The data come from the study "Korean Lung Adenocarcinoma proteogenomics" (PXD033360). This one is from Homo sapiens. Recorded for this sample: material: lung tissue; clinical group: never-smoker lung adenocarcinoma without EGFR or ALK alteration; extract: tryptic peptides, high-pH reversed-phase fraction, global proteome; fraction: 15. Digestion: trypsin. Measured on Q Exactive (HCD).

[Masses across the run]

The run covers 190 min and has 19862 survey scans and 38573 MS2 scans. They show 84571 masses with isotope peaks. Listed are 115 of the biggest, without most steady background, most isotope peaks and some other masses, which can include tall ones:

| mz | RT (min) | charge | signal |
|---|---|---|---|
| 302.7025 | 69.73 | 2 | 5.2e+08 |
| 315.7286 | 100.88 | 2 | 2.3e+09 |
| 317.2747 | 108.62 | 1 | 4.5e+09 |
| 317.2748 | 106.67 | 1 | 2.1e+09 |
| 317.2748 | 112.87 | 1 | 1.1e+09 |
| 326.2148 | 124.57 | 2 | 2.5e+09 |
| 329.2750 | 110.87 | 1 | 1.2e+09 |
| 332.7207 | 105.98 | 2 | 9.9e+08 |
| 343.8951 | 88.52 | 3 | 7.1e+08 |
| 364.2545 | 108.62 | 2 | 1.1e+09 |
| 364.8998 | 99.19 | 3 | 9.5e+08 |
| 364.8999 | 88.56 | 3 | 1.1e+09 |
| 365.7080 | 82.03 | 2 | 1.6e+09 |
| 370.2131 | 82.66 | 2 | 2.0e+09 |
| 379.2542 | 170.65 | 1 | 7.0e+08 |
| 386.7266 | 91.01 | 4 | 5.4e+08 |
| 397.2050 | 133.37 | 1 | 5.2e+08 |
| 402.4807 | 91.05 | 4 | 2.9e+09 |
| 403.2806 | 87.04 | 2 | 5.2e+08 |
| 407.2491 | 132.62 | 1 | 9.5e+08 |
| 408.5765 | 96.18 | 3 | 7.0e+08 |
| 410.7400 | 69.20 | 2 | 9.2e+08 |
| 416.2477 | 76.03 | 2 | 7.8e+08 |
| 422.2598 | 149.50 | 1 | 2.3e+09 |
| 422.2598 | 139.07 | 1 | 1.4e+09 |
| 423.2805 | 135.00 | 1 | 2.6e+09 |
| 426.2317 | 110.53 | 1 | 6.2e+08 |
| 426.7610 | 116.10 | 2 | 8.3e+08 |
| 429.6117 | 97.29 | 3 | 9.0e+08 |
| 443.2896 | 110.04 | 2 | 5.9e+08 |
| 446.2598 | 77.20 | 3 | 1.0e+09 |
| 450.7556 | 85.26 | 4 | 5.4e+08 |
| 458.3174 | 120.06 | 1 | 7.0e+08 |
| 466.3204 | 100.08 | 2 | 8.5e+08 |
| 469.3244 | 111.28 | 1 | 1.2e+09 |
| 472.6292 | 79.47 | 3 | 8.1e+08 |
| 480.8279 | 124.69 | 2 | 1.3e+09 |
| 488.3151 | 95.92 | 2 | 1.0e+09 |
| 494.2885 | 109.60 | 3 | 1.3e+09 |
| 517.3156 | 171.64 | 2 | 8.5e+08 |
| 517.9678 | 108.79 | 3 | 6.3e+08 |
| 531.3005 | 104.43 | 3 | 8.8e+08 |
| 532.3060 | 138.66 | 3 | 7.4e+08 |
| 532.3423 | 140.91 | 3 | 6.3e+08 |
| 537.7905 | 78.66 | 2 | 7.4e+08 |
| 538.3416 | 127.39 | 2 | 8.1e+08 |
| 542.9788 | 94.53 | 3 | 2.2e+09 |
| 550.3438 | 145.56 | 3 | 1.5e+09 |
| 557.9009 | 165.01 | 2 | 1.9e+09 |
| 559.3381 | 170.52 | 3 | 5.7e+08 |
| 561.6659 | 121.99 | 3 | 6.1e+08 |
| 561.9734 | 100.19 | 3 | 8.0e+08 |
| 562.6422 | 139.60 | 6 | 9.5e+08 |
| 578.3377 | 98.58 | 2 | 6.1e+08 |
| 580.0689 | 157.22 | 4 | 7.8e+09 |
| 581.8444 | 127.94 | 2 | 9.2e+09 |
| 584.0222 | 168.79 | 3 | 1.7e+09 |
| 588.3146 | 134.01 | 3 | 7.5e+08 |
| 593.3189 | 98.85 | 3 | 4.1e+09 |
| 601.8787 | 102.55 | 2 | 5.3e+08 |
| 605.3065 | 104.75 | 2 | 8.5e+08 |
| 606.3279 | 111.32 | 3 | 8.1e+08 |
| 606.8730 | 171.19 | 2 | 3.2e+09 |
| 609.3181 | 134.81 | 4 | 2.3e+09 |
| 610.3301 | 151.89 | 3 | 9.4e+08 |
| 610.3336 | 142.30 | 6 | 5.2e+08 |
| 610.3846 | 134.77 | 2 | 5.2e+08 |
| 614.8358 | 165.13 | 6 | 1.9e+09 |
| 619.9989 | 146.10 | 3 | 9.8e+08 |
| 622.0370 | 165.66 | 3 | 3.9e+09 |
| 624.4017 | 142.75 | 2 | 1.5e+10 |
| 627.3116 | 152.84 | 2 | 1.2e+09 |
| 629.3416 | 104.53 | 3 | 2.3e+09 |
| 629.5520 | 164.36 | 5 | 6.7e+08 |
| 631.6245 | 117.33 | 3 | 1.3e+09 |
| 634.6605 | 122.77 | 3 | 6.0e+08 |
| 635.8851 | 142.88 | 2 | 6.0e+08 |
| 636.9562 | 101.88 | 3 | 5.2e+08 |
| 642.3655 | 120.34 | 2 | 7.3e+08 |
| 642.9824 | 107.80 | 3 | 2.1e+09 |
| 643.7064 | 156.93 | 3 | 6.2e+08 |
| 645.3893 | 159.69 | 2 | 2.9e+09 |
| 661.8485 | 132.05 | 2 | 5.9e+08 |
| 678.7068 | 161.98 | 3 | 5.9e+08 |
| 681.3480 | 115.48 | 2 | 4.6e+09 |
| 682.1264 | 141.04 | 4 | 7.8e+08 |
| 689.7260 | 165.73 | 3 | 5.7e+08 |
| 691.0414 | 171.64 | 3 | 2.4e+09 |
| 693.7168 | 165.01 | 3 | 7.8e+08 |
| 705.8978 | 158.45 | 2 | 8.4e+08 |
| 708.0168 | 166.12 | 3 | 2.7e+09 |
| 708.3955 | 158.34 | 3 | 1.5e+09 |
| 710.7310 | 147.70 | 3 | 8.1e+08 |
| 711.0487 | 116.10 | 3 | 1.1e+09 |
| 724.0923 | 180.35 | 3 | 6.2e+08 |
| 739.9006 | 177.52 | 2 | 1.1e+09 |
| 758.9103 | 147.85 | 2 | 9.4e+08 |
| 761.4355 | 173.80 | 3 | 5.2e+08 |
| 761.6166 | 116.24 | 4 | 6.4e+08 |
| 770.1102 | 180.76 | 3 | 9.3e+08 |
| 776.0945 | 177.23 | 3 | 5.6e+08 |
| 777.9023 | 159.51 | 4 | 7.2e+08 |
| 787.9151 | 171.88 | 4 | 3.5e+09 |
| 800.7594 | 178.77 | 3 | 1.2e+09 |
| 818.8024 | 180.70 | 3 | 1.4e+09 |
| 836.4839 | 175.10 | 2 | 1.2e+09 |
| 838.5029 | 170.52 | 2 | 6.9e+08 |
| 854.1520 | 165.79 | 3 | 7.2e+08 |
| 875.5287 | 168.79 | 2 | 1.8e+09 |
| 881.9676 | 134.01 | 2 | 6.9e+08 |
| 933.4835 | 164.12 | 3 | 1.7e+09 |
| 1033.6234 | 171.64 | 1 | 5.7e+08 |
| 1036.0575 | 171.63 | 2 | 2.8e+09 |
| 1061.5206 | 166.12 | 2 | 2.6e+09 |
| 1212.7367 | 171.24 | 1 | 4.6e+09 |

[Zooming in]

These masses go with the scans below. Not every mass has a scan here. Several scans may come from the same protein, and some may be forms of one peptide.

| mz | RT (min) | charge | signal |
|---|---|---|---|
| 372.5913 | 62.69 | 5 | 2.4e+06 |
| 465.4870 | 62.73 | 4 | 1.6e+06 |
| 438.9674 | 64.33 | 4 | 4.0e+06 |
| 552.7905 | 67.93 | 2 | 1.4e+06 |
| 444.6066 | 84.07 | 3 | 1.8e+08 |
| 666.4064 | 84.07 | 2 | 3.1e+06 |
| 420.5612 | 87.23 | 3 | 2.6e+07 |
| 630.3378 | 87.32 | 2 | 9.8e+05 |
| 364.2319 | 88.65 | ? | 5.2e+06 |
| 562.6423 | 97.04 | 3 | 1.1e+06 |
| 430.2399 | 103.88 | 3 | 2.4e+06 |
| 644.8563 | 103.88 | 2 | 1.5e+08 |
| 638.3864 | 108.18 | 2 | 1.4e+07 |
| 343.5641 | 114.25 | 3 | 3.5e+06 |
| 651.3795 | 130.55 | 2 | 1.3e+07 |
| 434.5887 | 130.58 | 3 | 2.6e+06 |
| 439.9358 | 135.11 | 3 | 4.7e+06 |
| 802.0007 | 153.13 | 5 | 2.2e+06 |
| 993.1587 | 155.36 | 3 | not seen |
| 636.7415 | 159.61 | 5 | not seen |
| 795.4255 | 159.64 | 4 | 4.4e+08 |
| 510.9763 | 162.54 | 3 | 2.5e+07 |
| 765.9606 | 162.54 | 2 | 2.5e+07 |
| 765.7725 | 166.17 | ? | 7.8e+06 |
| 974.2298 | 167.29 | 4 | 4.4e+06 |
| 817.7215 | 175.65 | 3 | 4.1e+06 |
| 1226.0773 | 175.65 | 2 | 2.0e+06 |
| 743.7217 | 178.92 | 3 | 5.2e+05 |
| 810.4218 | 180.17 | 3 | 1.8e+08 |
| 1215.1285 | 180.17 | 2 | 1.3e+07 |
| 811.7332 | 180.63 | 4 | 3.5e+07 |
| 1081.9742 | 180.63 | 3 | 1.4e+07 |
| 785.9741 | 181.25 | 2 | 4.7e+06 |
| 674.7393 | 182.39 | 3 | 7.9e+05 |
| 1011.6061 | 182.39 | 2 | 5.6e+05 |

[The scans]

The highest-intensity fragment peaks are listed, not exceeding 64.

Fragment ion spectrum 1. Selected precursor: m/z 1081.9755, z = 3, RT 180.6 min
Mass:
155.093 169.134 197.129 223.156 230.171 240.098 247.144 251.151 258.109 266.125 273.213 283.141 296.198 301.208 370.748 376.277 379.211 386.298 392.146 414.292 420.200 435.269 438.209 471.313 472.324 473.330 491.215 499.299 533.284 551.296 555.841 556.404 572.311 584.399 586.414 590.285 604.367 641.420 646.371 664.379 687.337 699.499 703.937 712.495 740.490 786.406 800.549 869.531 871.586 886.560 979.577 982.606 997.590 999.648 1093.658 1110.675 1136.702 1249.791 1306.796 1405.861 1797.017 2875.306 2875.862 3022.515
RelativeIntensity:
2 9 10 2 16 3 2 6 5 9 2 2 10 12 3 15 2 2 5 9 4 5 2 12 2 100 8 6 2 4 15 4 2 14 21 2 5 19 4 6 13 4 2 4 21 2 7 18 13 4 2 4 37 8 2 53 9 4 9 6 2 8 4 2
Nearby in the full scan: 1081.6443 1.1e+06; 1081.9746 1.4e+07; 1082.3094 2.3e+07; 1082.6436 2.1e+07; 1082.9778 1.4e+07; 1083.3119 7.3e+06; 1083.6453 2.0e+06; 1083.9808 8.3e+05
Annotation:
mz,ion
376.277,y1
473.330,y2
586.414,y3
699.499,y4
800.549,y5
871.586,y6
999.648,y7
1136.702,y8
1249.791,y9
301.208,b1
414.292,b2
471.313,b3
584.399,b4
641.420,b5
740.490,b6
869.531,b7
997.590,b8
1110.675,b9
1306.796,b11
1405.861,b12
1797.017,b15
979.577,b8-H2O
1093.658,b9-NH3
273.213,a1
386.298,a2
556.404,a4
712.495,a6
169.134,int(PV-CO)
197.129,int(PV)
223.156,int(LH-CO)
240.098,int(EQ-H2O)
247.144,int(VF)
251.151,int(LH)
258.109,int(EQ)
266.125,int(HQ)
296.198,int(PVV)
379.211,int(LHQ)
392.146,int(FED)
438.209,int(HQAT)
491.215,int(VFED)
572.311,int(PVVFE)
687.337,int(PVVFED)
230.171,tag ion
Hits:
- [TMT6plex]-ALGLGVEQLPVVFEDVVLHQATILPK[TMT6plex]	firm

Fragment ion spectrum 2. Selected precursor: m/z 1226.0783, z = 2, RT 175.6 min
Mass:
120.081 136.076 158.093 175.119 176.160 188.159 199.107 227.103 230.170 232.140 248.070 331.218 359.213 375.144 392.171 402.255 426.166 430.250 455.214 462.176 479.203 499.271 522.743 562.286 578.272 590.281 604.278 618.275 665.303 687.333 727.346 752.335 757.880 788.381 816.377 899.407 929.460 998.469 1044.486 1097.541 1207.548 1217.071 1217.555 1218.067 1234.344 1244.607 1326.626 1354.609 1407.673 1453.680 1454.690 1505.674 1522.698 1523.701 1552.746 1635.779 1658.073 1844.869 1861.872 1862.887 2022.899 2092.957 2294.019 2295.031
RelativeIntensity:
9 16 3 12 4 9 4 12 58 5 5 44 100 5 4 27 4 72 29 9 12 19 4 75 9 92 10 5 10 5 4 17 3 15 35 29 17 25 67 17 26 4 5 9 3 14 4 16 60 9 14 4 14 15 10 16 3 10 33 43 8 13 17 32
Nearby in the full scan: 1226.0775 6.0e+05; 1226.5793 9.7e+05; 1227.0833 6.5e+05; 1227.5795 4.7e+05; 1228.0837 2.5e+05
Annotation:
mz,ion
175.119,y1
232.140,y2
392.171,y3
479.203,y4
578.272,y5
665.303,y6
752.335,y7
899.407,y8
998.469,y9
1097.541,y10
1244.607,y11
1407.673,y12
1522.698,y13
1635.779,y14
1861.872,y16
2092.957,y18
359.213,b1
430.250,b2
590.281,b3
687.333,b4
816.377,b5
929.460,b6
1044.486,b7
1207.548,b8
1354.609,b9
1453.680,b10
1552.746,b11
158.093,y1-NH3
375.144,y3-NH3
462.176,y4-NH3
1505.674,y13-NH3
331.218,a1
402.255,a2
562.286,a3
788.381,a5
1326.626,a9
1217.071,precursor-H2O 2+
1217.555,precursor-NH3 2+
199.107,int(PE-CO)
227.103,int(PE)
248.070,int(SC[Carbamidomethyl])
426.166,int(DYF)
455.214,int(PELD)
618.275,int(PELDY)
120.081,imm F
136.076,imm Y
230.170,tag ion
1218.067,precursor-NH3 2+ 13C
1454.690,b10 13C
1523.701,y13 13C
1862.887,y16 13C
Hits:
- [TMT6plex]-EAC[Carbamidomethyl]PELDYFVVFSSVSC[Carbamidomethyl]GR	firm

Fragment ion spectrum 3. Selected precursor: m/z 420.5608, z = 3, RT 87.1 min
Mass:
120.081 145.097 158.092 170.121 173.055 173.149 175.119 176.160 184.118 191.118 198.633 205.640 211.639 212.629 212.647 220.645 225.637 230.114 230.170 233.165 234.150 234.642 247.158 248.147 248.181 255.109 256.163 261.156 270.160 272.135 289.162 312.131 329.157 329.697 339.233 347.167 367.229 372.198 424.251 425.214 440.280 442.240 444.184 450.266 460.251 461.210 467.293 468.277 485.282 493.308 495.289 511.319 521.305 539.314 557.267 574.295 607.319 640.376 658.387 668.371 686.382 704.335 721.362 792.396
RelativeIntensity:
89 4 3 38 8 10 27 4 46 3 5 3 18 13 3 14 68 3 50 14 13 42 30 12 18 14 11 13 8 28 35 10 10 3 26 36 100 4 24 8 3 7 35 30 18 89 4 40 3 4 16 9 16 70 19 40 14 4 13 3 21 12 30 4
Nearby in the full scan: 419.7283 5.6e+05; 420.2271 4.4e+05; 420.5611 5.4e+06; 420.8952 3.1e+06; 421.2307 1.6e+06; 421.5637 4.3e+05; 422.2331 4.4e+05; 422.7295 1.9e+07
Annotation:
mz,ion
289.162,y2
461.210,y4
574.295,y5
721.362,y6
792.396,y7
367.229,b1
184.118,b1 2+
468.277,b2
234.642,b2 2+
539.314,b3
270.160,b3 2+
686.382,b4
272.135,y2-NH3
444.184,y4-NH3
557.267,y5-NH3
704.335,y6-NH3
450.266,b2-H2O
225.637,b2-H2O 2+
521.305,b3-H2O
261.156,b3-H2O 2+
668.371,b4-H2O
339.233,a1
440.280,a2
511.319,a3
658.387,a4
173.055,int(GD)
329.157,int(GDR)
442.240,int(IGDR)
120.081,imm F
230.170,tag ion
Hits:
- [TMT6plex]-HTAFIGDRN	firm

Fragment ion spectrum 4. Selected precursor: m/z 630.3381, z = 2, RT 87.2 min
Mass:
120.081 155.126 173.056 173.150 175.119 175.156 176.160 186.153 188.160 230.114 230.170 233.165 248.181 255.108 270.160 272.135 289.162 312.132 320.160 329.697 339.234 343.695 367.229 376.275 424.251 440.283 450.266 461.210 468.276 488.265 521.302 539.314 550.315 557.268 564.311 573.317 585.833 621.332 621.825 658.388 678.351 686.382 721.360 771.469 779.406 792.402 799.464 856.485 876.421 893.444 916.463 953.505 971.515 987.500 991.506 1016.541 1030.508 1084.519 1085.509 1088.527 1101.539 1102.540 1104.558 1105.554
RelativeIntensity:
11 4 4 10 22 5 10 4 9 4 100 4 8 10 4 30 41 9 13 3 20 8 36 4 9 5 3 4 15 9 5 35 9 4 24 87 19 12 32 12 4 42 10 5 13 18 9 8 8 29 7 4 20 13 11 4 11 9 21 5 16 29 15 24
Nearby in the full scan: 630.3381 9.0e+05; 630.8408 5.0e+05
The same neutral mass as scan 3, at another charge and at about the same time. Recurring here: scan 3's b1, b2, b3, b4, y2, y4, y6 and y7.
Annotation:
mz,ion
289.162,y2
461.210,y4
721.360,y6
792.402,y7
893.444,y8
367.229,b1
468.276,b2
539.314,b3
686.382,b4
343.695,b4 2+
799.464,b5
856.485,b6
971.515,b7
564.311,b8 2+
272.135,y2-NH3
557.268,y5-NH3
876.421,y8-NH3
450.266,b2-H2O
521.302,b3-H2O
953.505,b7-H2O
339.234,a1
440.283,a2
658.388,a4
771.469,a5
621.332,precursor-H2O 2+
621.825,precursor-NH3 2+
173.056,int(GD)
320.160,int(TAF)
120.081,imm F
230.170,tag ion
Hits:
- [TMT6plex]-HTAFIGDRN	firm

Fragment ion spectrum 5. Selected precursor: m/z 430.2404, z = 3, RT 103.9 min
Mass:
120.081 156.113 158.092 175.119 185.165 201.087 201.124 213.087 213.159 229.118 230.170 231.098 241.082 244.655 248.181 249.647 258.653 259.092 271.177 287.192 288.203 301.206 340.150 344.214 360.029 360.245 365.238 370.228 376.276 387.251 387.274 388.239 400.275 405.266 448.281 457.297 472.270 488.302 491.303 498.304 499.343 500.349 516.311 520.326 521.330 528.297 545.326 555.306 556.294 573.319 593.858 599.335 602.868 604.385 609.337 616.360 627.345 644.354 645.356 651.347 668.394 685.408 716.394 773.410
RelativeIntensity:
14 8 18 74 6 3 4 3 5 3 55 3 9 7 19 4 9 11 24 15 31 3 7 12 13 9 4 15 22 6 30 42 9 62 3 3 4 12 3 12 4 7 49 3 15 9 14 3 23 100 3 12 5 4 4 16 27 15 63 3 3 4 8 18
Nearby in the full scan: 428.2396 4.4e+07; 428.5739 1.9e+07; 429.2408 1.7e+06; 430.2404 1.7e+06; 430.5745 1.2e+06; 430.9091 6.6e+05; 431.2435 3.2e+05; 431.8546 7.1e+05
Annotation:
mz,ion
175.119,y1
288.203,y2
387.274,y3
516.311,y4
645.356,y5
716.394,y6
287.192,b1
388.239,b2
573.319,b4
644.354,b5
158.092,y1-NH3
271.177,y2-NH3
498.304,y4-H2O
627.345,y5-H2O
370.228,b2-H2O
555.306,b4-H2O
556.294,b4-NH3
360.245,a2
488.302,a3
545.326,a4
616.360,a5
185.165,int(VL-CO)
201.087,int(AE)
201.124,int(EV-CO)
213.159,int(VL)
229.118,int(EV)
231.098,int(EE-CO)
241.082,int(EE-H2O)
259.092,int(EE)
230.170,tag ion
Hits:
- [TMT6plex]-GTQGAEEVLR	firm

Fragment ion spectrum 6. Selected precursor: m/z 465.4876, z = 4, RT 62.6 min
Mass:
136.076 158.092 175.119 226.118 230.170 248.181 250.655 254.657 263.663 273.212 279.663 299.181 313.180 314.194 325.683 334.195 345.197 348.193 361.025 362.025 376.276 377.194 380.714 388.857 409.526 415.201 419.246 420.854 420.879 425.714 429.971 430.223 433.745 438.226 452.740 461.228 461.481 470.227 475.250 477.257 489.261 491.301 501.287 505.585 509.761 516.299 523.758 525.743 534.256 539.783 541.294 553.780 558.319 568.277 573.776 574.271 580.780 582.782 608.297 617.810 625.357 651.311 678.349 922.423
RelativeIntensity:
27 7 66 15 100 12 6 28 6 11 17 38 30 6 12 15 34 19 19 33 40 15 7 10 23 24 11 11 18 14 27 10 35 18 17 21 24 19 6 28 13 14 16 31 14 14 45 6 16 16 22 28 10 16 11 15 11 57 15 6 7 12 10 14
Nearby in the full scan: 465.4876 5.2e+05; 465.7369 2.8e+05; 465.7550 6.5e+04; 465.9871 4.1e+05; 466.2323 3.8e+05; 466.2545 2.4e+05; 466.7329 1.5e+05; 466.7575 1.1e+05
Annotation:
mz,ion
175.119,y1
377.194,y5 2+
470.227,y7 2+
534.256,y8 2+
582.782,y9 2+
388.857,y9 3+
651.311,y10 2+
505.585,y12 3+
345.197,b1
558.319,b3
279.663,b3 2+
348.193,b4 2+
489.261,b7 2+
553.780,b8 2+
617.810,b9 2+
158.092,y1-NH3
314.194,y2-NH3
477.257,y3-NH3
608.297,y4-NH3
922.423,y7-NH3
525.743,y8-NH3 2+
573.776,y9-H2O 2+
574.271,y9-NH3 2+
541.294,b3-NH3
678.349,b4-NH3
461.228,precursor-NH3 4+
226.118,int(PQ)
136.076,imm Y
230.170,tag ion
461.481,precursor-NH3 4+ 13C
Hits:
- [TMT6plex]-DGRHPQGEQMYRR	firm

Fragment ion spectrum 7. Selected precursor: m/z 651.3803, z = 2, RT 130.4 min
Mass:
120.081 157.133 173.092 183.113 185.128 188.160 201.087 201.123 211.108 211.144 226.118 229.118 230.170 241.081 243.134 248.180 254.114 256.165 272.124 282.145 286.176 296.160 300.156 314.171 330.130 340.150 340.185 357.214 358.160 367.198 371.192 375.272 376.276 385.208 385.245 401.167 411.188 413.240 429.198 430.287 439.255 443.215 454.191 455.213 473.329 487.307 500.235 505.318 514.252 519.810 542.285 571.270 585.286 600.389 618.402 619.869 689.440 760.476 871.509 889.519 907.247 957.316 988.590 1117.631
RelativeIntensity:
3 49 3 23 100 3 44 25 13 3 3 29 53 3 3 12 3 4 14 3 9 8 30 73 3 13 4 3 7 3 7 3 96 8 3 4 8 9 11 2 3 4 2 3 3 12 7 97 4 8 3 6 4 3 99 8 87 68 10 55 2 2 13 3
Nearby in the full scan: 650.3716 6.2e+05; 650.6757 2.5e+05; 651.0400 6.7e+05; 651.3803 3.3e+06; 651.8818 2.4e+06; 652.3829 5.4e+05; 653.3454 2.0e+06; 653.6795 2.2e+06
Annotation:
mz,ion
376.276,y1
505.318,y2
618.402,y3
689.440,y4
760.476,y5
889.519,y6
988.590,y7
1117.631,y8
185.128,b2
314.171,b3
413.240,b4
542.285,b5
487.307,y2-H2O
600.389,y3-H2O
871.509,y6-H2O
296.160,b3-H2O
157.133,a2
286.176,a3
385.245,a4
173.092,int(AE-CO)
201.087,int(AE)
201.123,int(EV-CO)
211.108,int(EV-H2O)
229.118,int(EV)
243.134,int(LE)
254.114,int(EAA-H2O)
256.165,int(AAL)
272.124,int(EAA)
282.145,int(AEV-H2O)
300.156,int(AEV)
340.150,int(EVE-H2O)
358.160,int(EVE)
371.192,int(VEAA)
385.208,int(EAAL)
429.198,int(AEVE)
230.170,tag ion
Hits:
- LAEVEAALEK[TMT6plex]	firm

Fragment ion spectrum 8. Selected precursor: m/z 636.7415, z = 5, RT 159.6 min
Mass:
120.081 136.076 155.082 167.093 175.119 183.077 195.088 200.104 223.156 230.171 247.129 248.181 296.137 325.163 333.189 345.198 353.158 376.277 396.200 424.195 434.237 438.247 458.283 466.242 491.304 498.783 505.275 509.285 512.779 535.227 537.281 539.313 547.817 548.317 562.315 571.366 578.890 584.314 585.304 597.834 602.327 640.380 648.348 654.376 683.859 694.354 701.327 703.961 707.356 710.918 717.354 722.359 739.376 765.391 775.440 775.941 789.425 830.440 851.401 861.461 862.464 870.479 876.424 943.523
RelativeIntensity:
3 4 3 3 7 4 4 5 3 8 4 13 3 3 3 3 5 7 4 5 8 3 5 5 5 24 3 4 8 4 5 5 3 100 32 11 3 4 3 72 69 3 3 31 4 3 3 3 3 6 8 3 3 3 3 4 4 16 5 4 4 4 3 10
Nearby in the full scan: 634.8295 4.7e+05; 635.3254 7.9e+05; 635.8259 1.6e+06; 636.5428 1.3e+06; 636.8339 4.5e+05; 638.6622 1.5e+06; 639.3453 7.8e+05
Annotation:
mz,ion
175.119,y1
333.189,y3
434.237,y4
505.275,y5
602.327,y6
717.354,y7
830.440,y8
943.523,y9
683.859,y14 2+
345.198,b1
458.283,b2
571.366,b3
870.479,b6
584.314,y6-H2O
585.304,y6-NH3
739.376,y15-NH3 2+
296.137,int(TGH)
353.158,int(GTGH)
230.171,tag ion
Hits:
- [TMT6plex]-DLLPSDM[Oxidation]AVALLEAQAGTGHIIDPATSAR as its M+1 isotope	firm

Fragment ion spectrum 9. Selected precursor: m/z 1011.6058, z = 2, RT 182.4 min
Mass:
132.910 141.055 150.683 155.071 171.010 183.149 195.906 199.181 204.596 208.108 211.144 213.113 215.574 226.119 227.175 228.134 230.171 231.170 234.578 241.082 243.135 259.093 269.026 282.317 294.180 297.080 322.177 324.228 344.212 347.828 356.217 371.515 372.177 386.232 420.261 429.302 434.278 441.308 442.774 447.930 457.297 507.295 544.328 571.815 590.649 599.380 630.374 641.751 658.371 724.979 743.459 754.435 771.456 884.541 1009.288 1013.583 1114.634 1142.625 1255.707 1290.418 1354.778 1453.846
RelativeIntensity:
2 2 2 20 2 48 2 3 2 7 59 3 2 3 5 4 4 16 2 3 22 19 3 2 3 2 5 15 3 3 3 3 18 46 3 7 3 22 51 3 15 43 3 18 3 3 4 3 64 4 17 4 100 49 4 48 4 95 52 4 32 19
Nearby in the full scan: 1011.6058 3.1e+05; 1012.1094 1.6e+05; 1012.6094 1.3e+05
Annotation:
mz,ion
231.170,y2
441.308,y4
344.212,b2
457.297,b3
544.328,b4
658.371,b5
771.456,b6
884.541,b7
1013.583,b8
1142.625,b9
1255.707,b10
1354.778,b11
1453.846,b12
754.435,b6-NH3
429.302,a3
630.374,a5
743.459,a6
1114.634,a9
183.149,int(PL-CO)
199.181,int(IL-CO)
211.144,int(PL)
226.119,int(QP)
227.175,int(IL)
228.134,int(NI)
241.082,int(EE-H2O)
243.135,int(LE)
259.093,int(EE)
324.228,int(PLL)
356.217,int(ILE)
372.177,int(LEE)
230.171,tag ion
Hits:
- [TMT6plex]-GGISNILEELVVQPLLV	firm

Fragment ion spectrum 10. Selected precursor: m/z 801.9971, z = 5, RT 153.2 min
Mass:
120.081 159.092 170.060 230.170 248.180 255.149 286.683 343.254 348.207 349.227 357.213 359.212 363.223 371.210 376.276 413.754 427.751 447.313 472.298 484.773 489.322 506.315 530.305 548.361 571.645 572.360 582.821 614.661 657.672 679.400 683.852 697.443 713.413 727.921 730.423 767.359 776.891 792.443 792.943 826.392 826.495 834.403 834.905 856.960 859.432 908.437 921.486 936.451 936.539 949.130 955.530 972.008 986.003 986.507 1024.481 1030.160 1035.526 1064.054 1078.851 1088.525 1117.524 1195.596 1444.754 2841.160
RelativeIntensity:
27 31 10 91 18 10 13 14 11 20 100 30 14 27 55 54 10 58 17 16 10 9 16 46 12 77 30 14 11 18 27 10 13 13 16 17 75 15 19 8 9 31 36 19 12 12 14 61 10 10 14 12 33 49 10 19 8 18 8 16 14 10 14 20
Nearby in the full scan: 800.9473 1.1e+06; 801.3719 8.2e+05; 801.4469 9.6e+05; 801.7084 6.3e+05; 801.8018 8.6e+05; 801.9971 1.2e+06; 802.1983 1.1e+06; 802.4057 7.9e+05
Annotation:
mz,ion
376.276,y1
447.313,y2
548.361,y3
679.400,y4
582.821,y8 2+
683.852,y10 2+
776.891,y11 2+
834.403,y12 2+
936.451,y14 2+
359.212,b1
472.298,b2
120.081,imm F
159.092,imm W
230.170,tag ion
834.905,y12 2+ 13C
Hits:
- [TMT6plex]-ELM[Oxidation]WLNEK[TMT6plex]EEEEVGFDWSDRNTNMTAK[TMT6plex] as its M+1 isotope	fair
- [TMT6plex]-ELM[Oxidation]WLN[Deamidated]EK[TMT6plex]EEEEVGFDWSDRNTNMTAK[TMT6plex]	speculative
Deamidation and a 13C precursor both add about 1 Da.

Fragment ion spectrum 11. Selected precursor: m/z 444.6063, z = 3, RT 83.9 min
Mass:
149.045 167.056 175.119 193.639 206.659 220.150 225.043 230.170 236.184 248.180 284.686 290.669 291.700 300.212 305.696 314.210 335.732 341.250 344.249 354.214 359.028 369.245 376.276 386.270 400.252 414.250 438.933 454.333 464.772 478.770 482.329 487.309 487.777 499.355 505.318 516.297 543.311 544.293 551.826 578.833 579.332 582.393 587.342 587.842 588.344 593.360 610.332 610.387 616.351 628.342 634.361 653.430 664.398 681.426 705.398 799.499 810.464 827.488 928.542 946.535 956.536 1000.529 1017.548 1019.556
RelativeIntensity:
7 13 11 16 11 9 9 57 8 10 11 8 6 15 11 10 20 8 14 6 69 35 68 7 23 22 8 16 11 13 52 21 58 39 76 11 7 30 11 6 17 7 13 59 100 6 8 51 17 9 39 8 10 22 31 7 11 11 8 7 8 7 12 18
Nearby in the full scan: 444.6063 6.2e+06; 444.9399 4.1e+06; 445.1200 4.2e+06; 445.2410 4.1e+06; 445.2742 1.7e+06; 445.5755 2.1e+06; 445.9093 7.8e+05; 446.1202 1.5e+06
Annotation:
mz,ion
376.276,y1
505.318,y2
634.361,y3
705.398,y4
946.535,y6
386.270,b1
193.639,b1 2+
499.355,b2
314.210,b3 2+
827.488,b5
414.250,b5 2+
956.536,b6
478.770,b6 2+
487.309,y2-H2O
616.351,y3-H2O
464.772,y6-H2O 2+
482.329,b2-NH3
610.387,b3-NH3
305.696,b3-NH3 2+
681.426,b4-NH3
810.464,b5-NH3
799.499,a5
928.542,a6
438.933,precursor-NH3 3+
230.170,tag ion
Hits:
- [TMT6plex]-RLQAEEK[TMT6plex]	firm

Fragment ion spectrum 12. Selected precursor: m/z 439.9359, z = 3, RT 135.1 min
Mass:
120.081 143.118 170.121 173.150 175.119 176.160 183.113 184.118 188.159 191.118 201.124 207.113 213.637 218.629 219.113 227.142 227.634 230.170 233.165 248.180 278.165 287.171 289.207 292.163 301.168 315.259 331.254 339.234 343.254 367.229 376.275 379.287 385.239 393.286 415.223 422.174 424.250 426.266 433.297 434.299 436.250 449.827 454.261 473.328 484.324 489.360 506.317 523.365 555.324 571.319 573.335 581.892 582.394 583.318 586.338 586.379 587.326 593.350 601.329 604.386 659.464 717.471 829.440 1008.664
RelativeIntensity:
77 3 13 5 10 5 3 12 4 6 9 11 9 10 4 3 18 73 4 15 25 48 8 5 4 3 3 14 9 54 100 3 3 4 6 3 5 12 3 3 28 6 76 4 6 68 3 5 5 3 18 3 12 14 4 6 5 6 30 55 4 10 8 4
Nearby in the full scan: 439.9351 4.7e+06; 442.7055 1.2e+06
Annotation:
mz,ion
376.275,y1
489.360,y2
604.386,y3
717.471,y4
367.229,b1
184.118,b1 2+
454.261,b2
227.634,b2 2+
601.329,b3
301.168,b3 2+
829.440,b5
415.223,b5 2+
586.379,y3-H2O
436.250,b2-H2O
218.629,b2-H2O 2+
583.318,b3-H2O
292.163,b3-H2O 2+
339.234,a1
426.266,a2
573.335,a3
120.081,imm F
230.170,tag ion
Hits:
- [TMT6plex]-HSFLDLK[TMT6plex]	fair
- [TMT6plex]-HSFIDLK[TMT6plex]	speculative
The sequence fits with Ile and with Leu.

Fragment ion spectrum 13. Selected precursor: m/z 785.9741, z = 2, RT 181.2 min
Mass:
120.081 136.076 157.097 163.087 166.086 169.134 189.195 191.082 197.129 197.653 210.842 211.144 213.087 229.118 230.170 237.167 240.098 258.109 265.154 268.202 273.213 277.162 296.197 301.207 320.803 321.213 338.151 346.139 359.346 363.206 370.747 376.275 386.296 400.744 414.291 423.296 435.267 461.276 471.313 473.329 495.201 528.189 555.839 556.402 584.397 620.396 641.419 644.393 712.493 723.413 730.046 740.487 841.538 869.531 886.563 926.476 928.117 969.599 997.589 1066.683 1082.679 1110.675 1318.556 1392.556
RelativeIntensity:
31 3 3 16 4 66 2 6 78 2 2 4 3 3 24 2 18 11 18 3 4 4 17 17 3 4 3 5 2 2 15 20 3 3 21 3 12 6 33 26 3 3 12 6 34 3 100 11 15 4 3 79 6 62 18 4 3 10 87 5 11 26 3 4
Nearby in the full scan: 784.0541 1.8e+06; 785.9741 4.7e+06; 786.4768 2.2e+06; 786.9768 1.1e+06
Relative to scan 1, this peptide measures about 1672.97 Da lighter. The peaks in common include that scan's b2, b3, b4, b5, b6, b7, b8 and b9.
Annotation:
mz,ion
166.086,y1
265.154,y2
461.276,y4
301.207,b1
414.291,b2
471.313,b3
584.397,b4
641.419,b5
740.487,b6
869.531,b7
997.589,b8
1110.675,b9
273.213,a1
386.296,a2
556.402,a4
712.493,a6
841.538,a7
969.599,a8
1082.679,a9
157.097,int(GV)
169.134,int(PV-CO)
197.129,int(PV)
211.144,int(LP)
229.118,int(VE)
240.098,int(EQ-H2O)
258.109,int(EQ)
296.197,int(PVV)
120.081,imm F
230.170,tag ion
Hits:
- [TMT6plex]-ALGLGVEQLPVVF	firm

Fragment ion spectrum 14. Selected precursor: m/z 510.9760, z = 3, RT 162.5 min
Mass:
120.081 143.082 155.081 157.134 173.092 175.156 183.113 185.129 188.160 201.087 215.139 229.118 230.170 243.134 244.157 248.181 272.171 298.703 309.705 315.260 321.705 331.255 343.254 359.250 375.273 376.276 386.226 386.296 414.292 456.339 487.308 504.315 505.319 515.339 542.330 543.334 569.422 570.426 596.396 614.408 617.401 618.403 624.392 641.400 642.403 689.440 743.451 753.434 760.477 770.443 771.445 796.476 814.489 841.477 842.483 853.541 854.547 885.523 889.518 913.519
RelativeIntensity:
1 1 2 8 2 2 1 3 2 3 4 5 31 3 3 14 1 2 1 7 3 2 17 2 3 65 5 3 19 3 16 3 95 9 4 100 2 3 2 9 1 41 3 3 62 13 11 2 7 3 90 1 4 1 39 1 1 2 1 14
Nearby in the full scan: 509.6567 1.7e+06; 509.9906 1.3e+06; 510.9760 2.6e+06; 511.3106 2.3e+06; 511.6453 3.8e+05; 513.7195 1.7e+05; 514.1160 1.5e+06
Compared with scan 7, this peptide measures about 229.16 Da heavier. Shared peaks include that scan's y1, y2, y3, y4, y5 and y6. Moved by the same mass: scan 7's b2 to 414.292, b3 to 543.334, b4 to 642.403, b5 to 771.445.
Annotation:
mz,ion
376.276,y1
505.319,y2
618.403,y3
309.705,y3 2+
689.440,y4
760.477,y5
889.518,y6
343.254,b1
414.292,b2
543.334,b3
642.403,b4
771.445,b5
842.483,b6
913.519,b7
359.250,y1-NH3
487.308,y2-H2O
244.157,y2-H2O 2+
743.451,y5-NH3
624.392,b4-H2O
753.434,b5-H2O
315.260,a1
386.296,a2
515.339,a3
614.408,a4
814.489,a6
885.523,a7
143.082,int(AA)
157.134,int(AL-CO)
173.092,int(AE-CO)
185.129,int(AL)
201.087,int(AE)
215.139,int(LE-CO)
229.118,int(EV)
243.134,int(LE)
230.170,tag ion
Hits:
- [TMT6plex]-LAEVEAALEK[TMT6plex]	firm

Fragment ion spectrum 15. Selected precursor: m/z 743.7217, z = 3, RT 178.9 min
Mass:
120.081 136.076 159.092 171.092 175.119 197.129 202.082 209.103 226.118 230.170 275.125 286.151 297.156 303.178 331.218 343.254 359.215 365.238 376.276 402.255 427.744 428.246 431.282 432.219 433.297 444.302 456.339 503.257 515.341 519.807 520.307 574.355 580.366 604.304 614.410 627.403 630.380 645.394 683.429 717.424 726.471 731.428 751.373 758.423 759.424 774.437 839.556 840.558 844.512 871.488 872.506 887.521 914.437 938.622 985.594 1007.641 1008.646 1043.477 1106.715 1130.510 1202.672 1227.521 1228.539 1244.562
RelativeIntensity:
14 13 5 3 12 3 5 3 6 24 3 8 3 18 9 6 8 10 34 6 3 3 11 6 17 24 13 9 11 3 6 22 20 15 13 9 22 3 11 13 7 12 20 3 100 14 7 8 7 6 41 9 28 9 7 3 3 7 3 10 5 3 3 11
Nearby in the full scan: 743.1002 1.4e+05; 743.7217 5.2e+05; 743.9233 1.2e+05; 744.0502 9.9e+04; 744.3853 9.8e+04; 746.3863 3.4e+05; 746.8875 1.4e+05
Annotation:
mz,ion
175.119,y1
303.178,y2
432.219,y3
503.257,y4
604.304,y5
751.373,y6
914.437,y7
1043.477,y8
1130.510,y9
1244.562,y10
331.218,b1
444.302,b2
630.380,b3
759.424,b4
872.506,b5
985.594,b6
286.151,y2-NH3
1227.521,y10-NH3
731.428,a4
844.512,a5
202.082,int(NS)
120.081,imm F
136.076,imm Y
159.092,imm W
230.170,tag ion
Hits:
- [TMT6plex]-TIWEIINSEYFTAEQR	good

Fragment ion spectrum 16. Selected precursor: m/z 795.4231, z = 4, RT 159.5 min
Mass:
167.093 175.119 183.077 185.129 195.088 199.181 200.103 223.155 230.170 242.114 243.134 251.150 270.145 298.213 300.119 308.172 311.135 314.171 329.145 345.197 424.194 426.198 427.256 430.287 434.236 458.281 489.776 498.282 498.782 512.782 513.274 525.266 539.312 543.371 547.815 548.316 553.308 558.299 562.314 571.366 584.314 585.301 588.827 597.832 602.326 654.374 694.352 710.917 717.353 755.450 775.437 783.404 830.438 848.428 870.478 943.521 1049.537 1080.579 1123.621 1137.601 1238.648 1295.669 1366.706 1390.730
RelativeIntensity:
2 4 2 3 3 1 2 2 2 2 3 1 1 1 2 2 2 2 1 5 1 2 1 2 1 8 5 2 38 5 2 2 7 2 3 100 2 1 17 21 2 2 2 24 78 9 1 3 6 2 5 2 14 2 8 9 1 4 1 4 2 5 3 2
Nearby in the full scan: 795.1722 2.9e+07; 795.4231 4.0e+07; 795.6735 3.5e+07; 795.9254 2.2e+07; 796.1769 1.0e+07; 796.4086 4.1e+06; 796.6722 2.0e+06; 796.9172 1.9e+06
Annotation:
mz,ion
175.119,y1
434.236,y4
602.326,y6
717.353,y7
830.438,y8
943.521,y9
1080.579,y10
1137.601,y11
1238.648,y12
1295.669,y13
1366.706,y14
783.404,y16 2+
345.197,b1
458.281,b2
571.366,b3
755.450,b5
870.478,b6
584.314,y6-H2O
585.301,y6-NH3
1123.621,b9-CH4SO
430.287,a2
543.371,a3
167.093,int(GH-CO)
185.129,int(AL)
195.088,int(GH)
200.103,int(AQ)
223.155,int(HI-CO)
243.134,int(LE)
251.150,int(HI)
270.145,int(PAT)
298.213,int(ALL)
300.119,int(PSD)
308.172,int(GHI)
311.135,int(EAQ-H2O)
314.171,int(LEA)
329.145,int(EAQ)
427.256,int(ALLE)
230.170,tag ion
Hits:
- [TMT6plex]-DLLPSDM[Oxidation]AVALLEAQAGTGHIIDPATSAR	firm

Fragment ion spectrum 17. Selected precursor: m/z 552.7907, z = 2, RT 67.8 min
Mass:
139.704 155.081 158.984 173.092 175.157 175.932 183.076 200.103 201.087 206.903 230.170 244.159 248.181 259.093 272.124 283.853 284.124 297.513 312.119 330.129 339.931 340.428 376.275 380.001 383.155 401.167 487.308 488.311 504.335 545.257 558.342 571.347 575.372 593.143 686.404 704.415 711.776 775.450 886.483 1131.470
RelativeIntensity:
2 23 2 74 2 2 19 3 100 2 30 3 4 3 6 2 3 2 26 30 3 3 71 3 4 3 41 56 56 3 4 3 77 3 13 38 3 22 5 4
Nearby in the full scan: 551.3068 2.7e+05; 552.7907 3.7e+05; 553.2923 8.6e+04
Annotation:
mz,ion
376.275,y1
504.335,y2
575.372,y3
704.415,y4
775.450,y5
201.087,b2
330.129,b3
401.167,b4
487.308,y2-NH3
558.342,y3-NH3
686.404,y4-H2O
886.483,y6-H2O
183.076,b2-H2O
312.119,b3-H2O
383.155,b4-H2O
173.092,a2
200.103,int(AQ)
259.093,int(EE)
272.124,int(AEA)
230.170,tag ion
Hits:
- AEEAEAQK[TMT6plex]	firm

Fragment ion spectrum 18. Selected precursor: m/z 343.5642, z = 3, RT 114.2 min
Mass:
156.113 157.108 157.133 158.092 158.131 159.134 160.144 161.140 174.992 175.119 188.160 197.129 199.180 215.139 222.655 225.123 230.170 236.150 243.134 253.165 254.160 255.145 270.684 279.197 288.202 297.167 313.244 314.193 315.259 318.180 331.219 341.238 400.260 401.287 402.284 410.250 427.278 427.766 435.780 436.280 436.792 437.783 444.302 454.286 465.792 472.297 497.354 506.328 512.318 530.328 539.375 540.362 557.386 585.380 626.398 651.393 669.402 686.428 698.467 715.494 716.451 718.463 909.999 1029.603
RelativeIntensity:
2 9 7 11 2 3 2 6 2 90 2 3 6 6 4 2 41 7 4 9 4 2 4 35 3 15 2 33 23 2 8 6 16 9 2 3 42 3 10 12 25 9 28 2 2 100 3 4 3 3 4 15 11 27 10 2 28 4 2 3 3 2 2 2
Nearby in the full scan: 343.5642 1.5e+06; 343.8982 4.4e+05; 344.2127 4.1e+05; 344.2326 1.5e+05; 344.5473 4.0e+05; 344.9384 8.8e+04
Annotation: nothing assigned
Hits: unidentified

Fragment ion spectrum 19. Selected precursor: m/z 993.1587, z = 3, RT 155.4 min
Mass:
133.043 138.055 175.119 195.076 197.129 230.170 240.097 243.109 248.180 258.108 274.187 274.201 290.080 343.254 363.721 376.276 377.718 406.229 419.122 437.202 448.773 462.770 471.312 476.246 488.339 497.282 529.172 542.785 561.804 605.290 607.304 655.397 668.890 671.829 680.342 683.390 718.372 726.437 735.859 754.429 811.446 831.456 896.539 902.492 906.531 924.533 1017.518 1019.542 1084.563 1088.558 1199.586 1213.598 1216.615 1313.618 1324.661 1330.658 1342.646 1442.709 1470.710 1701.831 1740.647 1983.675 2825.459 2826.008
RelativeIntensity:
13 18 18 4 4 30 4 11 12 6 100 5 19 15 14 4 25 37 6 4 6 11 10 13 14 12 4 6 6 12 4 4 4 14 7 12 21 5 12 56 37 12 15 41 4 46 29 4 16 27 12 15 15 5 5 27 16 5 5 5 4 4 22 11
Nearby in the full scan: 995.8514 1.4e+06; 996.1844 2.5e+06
Annotation:
mz,ion
175.119,y1
274.187,y2
476.246,y4
605.290,y5
718.372,y6
831.456,y7
902.492,y8
1017.518,y9
1088.558,y10
1216.615,y11
1330.658,y12
343.254,b1
471.312,b2
1199.586,y11-NH3
683.390,b4-CH4SO
754.429,b5-CH4SO
811.446,b6-CH4SO
924.533,b7-CH4SO
1084.563,b8-CH4SO
1213.598,b9-CH4SO
1342.646,b10-CH4SO
1470.710,b11-CH4SO
240.097,int(EAG-H2O)
258.108,int(EAG)
419.122,int(C[Carbamidomethyl]EE)
133.043,imm C(cam)
230.170,tag ion
Hits:
- [TMT6plex]-LQM[Oxidation]EAGLC[Carbamidomethyl]EEQLNQADALLQ[Deamidated]SDVR	good

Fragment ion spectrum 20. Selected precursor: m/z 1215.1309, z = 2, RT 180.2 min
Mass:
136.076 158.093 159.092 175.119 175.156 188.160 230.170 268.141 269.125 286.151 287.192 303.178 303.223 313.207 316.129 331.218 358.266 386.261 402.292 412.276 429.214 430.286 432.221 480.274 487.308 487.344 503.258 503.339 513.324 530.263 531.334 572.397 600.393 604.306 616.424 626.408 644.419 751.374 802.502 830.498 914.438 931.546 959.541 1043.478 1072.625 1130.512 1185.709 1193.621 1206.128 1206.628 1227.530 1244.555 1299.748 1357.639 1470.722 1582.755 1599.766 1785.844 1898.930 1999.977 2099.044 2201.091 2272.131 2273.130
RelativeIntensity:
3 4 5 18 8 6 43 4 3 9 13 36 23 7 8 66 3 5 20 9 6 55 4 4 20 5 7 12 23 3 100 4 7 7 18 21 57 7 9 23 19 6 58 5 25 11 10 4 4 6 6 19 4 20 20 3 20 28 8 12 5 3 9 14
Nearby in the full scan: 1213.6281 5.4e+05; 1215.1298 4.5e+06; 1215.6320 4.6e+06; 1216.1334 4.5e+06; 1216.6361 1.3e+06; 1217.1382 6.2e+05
Against scan 15, this peptide measures about 200.10 Da heavier. Shared peaks include scan 15's y3, y4, y5, y6, y7, y8, y9 and y10. Moved by the same mass: that scan's b2 to 644.419 (b4 here), b3 to 830.498 (b5 here), b4 to 959.541 (b6 here), b5 to 1072.625 (b7 here), b6 to 1185.709 (b8 here).
Annotation:
mz,ion
175.119,y1
303.178,y2
432.221,y3
503.258,y4
604.306,y5
751.374,y6
914.438,y7
1043.478,y8
1130.512,y9
1244.555,y10
1357.639,y11
1470.722,y12
1599.766,y13
1785.844,y14
1898.930,y15
1999.977,y16
2099.044,y17
331.218,b1
430.286,b2
531.334,b3
644.419,b4
830.498,b5
959.541,b6
1072.625,b7
1185.709,b8
1299.748,b9
158.093,y1-NH3
286.151,y2-NH3
1227.530,y10-NH3
412.276,b2-H2O
513.324,b3-H2O
626.408,b4-H2O
303.223,a1
402.292,a2
503.339,a3
616.424,a4
802.502,a5
931.546,a6
1206.128,precursor-H2O 2+
1206.628,precursor-NH3 2+
316.129,int(WE)
429.214,int(IWE)
530.263,int(TIWE)
136.076,imm Y
159.092,imm W
230.170,tag ion
Hits:
- [TMT6plex]-TVTIWEIINSEYFTAEQR	firm

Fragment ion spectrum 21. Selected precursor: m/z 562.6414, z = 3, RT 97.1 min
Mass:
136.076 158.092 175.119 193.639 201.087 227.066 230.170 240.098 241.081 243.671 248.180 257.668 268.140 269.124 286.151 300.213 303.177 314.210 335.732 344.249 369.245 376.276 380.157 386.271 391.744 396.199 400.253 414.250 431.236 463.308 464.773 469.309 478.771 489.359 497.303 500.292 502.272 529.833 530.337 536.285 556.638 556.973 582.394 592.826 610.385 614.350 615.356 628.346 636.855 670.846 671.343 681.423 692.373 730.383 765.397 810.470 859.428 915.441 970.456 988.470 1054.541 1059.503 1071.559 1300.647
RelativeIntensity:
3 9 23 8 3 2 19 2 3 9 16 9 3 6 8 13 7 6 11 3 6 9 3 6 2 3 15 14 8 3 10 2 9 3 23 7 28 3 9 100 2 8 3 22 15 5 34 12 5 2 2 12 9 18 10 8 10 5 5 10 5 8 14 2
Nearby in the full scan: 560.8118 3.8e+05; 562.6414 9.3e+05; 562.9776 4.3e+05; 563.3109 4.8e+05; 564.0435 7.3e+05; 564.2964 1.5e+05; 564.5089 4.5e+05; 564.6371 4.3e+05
Annotation:
mz,ion
175.119,y1
303.177,y2
431.236,y3
502.272,y4
615.356,y5
730.383,y6
859.428,y7
988.470,y8
1059.503,y9
1300.647,y11
386.271,b1
193.639,b1 2+
257.668,b2 2+
314.210,b3 2+
414.250,b5 2+
478.771,b6 2+
1071.559,b7
536.285,b7 2+
592.826,b8 2+
628.346,b9 2+
692.373,b10 2+
158.092,y1-NH3
286.151,y2-NH3
970.456,y8-H2O
497.303,b2-NH3
610.385,b3-NH3
681.423,b4-NH3
810.470,b5-NH3
1054.541,b7-NH3
556.638,precursor-H2O 3+
201.087,int(AE)
230.170,tag ion
Hits:
- [TMT6plex]-RQLAEEDLAQQR	firm

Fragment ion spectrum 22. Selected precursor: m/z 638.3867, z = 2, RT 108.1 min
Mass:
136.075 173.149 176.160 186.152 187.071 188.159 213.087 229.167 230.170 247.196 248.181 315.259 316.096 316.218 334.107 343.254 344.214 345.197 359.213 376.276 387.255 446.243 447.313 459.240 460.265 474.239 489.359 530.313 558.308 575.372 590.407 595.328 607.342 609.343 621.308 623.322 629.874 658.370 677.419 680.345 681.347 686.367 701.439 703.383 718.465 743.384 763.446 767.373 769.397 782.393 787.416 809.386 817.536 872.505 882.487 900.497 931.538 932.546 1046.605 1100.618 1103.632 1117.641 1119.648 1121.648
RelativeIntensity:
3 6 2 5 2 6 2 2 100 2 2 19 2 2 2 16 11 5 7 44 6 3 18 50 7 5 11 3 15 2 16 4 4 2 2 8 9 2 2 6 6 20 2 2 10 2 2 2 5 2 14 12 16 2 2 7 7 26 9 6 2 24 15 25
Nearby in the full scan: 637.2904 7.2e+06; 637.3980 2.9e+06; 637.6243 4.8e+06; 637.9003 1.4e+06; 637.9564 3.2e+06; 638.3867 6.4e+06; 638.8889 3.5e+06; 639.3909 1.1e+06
Annotation:
mz,ion
376.276,y1
489.359,y2
590.407,y3
718.465,y4
817.536,y5
344.214,b1
459.240,b2
558.308,b3
686.367,b4
787.416,b5
900.497,b6
701.439,y4-NH3
769.397,b5-H2O
882.487,b6-H2O
316.218,a1
530.313,a3
658.370,a4
872.505,a6
629.874,precursor-NH3 2+
230.170,tag ion
Hits:
- [TMT6plex]-NDVQTLK[TMT6plex]	firm

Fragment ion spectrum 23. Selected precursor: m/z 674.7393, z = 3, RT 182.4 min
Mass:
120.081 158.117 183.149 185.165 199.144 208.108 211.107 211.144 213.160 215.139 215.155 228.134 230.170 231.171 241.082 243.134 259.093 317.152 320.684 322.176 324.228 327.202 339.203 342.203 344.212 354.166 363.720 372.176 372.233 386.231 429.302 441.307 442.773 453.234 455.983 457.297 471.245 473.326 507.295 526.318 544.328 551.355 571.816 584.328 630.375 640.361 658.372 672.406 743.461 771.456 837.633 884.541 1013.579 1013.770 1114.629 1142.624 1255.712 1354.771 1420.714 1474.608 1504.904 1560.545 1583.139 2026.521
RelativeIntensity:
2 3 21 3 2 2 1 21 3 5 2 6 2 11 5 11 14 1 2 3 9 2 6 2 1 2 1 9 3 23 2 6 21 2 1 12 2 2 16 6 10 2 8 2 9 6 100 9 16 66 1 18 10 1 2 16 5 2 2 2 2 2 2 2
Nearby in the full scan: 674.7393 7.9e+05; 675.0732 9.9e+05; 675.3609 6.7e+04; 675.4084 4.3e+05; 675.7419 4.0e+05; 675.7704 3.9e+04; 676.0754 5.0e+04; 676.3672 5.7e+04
Same neutral mass as scan 9, in a different charge state and at about the same time. The peaks in common include scan 9's b6, b7, b8, b9, b10, b11, y2 and y4.
Annotation:
mz,ion
231.171,y2
441.307,y4
344.212,b2
457.297,b3
544.328,b4
658.372,b5
771.456,b6
884.541,b7
1013.579,b8
1142.624,b9
1255.712,b10
1354.771,b11
213.160,y2-H2O
526.318,b4-H2O
640.361,b5-H2O
429.302,a3
630.375,a5
743.461,a6
1114.629,a9
183.149,int(PL-CO)
199.144,int(VV)
211.144,int(PL)
215.139,int(LE-CO)
228.134,int(NI)
241.082,int(EE-H2O)
243.134,int(LE)
259.093,int(EE)
324.228,int(PLL)
327.202,int(VVQ)
339.203,int(QPL)
342.203,int(ELV)
354.166,int(LEE-H2O)
372.176,int(LEE)
471.245,int(EELV)
230.170,tag ion
Hits:
- [TMT6plex]-GGISNILEELVVQPLLV	firm

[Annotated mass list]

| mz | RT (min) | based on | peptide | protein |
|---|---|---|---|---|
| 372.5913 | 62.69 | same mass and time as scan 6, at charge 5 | [TMT6plex]-DGRHPQGEQMYRR | PLEC |
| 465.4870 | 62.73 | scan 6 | [TMT6plex]-DGRHPQGEQMYRR | PLEC |
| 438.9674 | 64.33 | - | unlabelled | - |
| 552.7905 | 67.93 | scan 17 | AEEAEAQK[TMT6plex] | PLEC |
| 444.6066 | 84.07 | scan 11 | [TMT6plex]-RLQAEEK[TMT6plex] | PLEC |
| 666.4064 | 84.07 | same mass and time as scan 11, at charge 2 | [TMT6plex]-RLQAEEK[TMT6plex] | PLEC |
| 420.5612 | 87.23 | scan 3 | [TMT6plex]-HTAFIGDRN | PPCS |
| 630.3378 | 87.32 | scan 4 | [TMT6plex]-HTAFIGDRN | PPCS |
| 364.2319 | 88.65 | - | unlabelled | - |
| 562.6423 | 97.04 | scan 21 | [TMT6plex]-RQLAEEDLAQQR | PLEC |
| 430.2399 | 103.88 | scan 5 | [TMT6plex]-GTQGAEEVLR | PLEC |
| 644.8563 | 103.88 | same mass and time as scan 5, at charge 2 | [TMT6plex]-GTQGAEEVLR | PLEC |
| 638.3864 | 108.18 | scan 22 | [TMT6plex]-NDVQTLK[TMT6plex] | PLEC |
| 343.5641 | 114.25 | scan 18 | unlabelled | - |
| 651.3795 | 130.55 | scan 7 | LAEVEAALEK[TMT6plex] | PLEC |
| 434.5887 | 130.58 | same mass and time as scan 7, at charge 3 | LAEVEAALEK[TMT6plex] | PLEC |
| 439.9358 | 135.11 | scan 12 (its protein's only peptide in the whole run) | [TMT6plex]-HSFLDLK[TMT6plex] (I or L uncertain) | ZFYVE26 (or a close relative) (rests on one peptide) |
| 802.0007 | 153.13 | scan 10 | [TMT6plex]-ELM[Oxidation]WLNEK[TMT6plex]EEEEVGFDWSDRNTNMTAK[TMT6plex] as its M+1 isotope (uncertain) | PLEC |
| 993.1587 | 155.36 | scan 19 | [TMT6plex]-LQM[Oxidation]EAGLC[Carbamidomethyl]EEQLNQADALLQ[Deamidated]SDVR | PLEC |
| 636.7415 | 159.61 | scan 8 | [TMT6plex]-DLLPSDM[Oxidation]AVALLEAQAGTGHIIDPATSAR as its M+1 isotope | PLEC |
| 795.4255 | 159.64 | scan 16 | [TMT6plex]-DLLPSDM[Oxidation]AVALLEAQAGTGHIIDPATSAR | PLEC |
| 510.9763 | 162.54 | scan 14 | [TMT6plex]-LAEVEAALEK[TMT6plex] | PLEC |
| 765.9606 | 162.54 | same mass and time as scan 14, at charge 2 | [TMT6plex]-LAEVEAALEK[TMT6plex] | PLEC |
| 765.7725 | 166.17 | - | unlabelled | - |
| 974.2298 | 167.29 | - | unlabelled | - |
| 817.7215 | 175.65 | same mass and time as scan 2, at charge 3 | [TMT6plex]-EAC[Carbamidomethyl]PELDYFVVFSSVSC[Carbamidomethyl]GR | FASN |
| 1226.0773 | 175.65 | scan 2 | [TMT6plex]-EAC[Carbamidomethyl]PELDYFVVFSSVSC[Carbamidomethyl]GR | FASN |
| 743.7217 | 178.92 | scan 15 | [TMT6plex]-TIWEIINSEYFTAEQR | PLEC |
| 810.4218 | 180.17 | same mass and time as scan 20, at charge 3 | [TMT6plex]-TVTIWEIINSEYFTAEQR | PLEC |
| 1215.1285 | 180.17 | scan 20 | [TMT6plex]-TVTIWEIINSEYFTAEQR | PLEC |
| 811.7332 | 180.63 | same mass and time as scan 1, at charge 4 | [TMT6plex]-ALGLGVEQLPVVFEDVVLHQATILPK[TMT6plex] | FASN |
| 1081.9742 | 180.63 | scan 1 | [TMT6plex]-ALGLGVEQLPVVFEDVVLHQATILPK[TMT6plex] | FASN |
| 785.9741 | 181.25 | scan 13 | [TMT6plex]-ALGLGVEQLPVVF | FASN |
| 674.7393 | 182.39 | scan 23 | [TMT6plex]-GGISNILEELVVQPLLV | CCT4 |
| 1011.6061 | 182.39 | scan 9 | [TMT6plex]-GGISNILEELVVQPLLV | CCT4 |

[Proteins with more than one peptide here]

- Scans 1, 2 and 13: 3 peptides of Fatty acid synthase (FASN, P49327). These scans cover residues 902-927 and 2008-2026 of its 2511 residues.
- Scans 5, 6, 7, 8, 10, 11, 14, 15, 16, 17, 19, 20, 21 and 22: 12 peptides of Plectin (PLEC, Q15149). These scans cover residues 538-561, 591-610, 765-791, 1234-1243, 1499-1508, 1619-1626, 2183-2189, 2431-2442, 3058-3075 and 3184-3212 of its 4684 residues.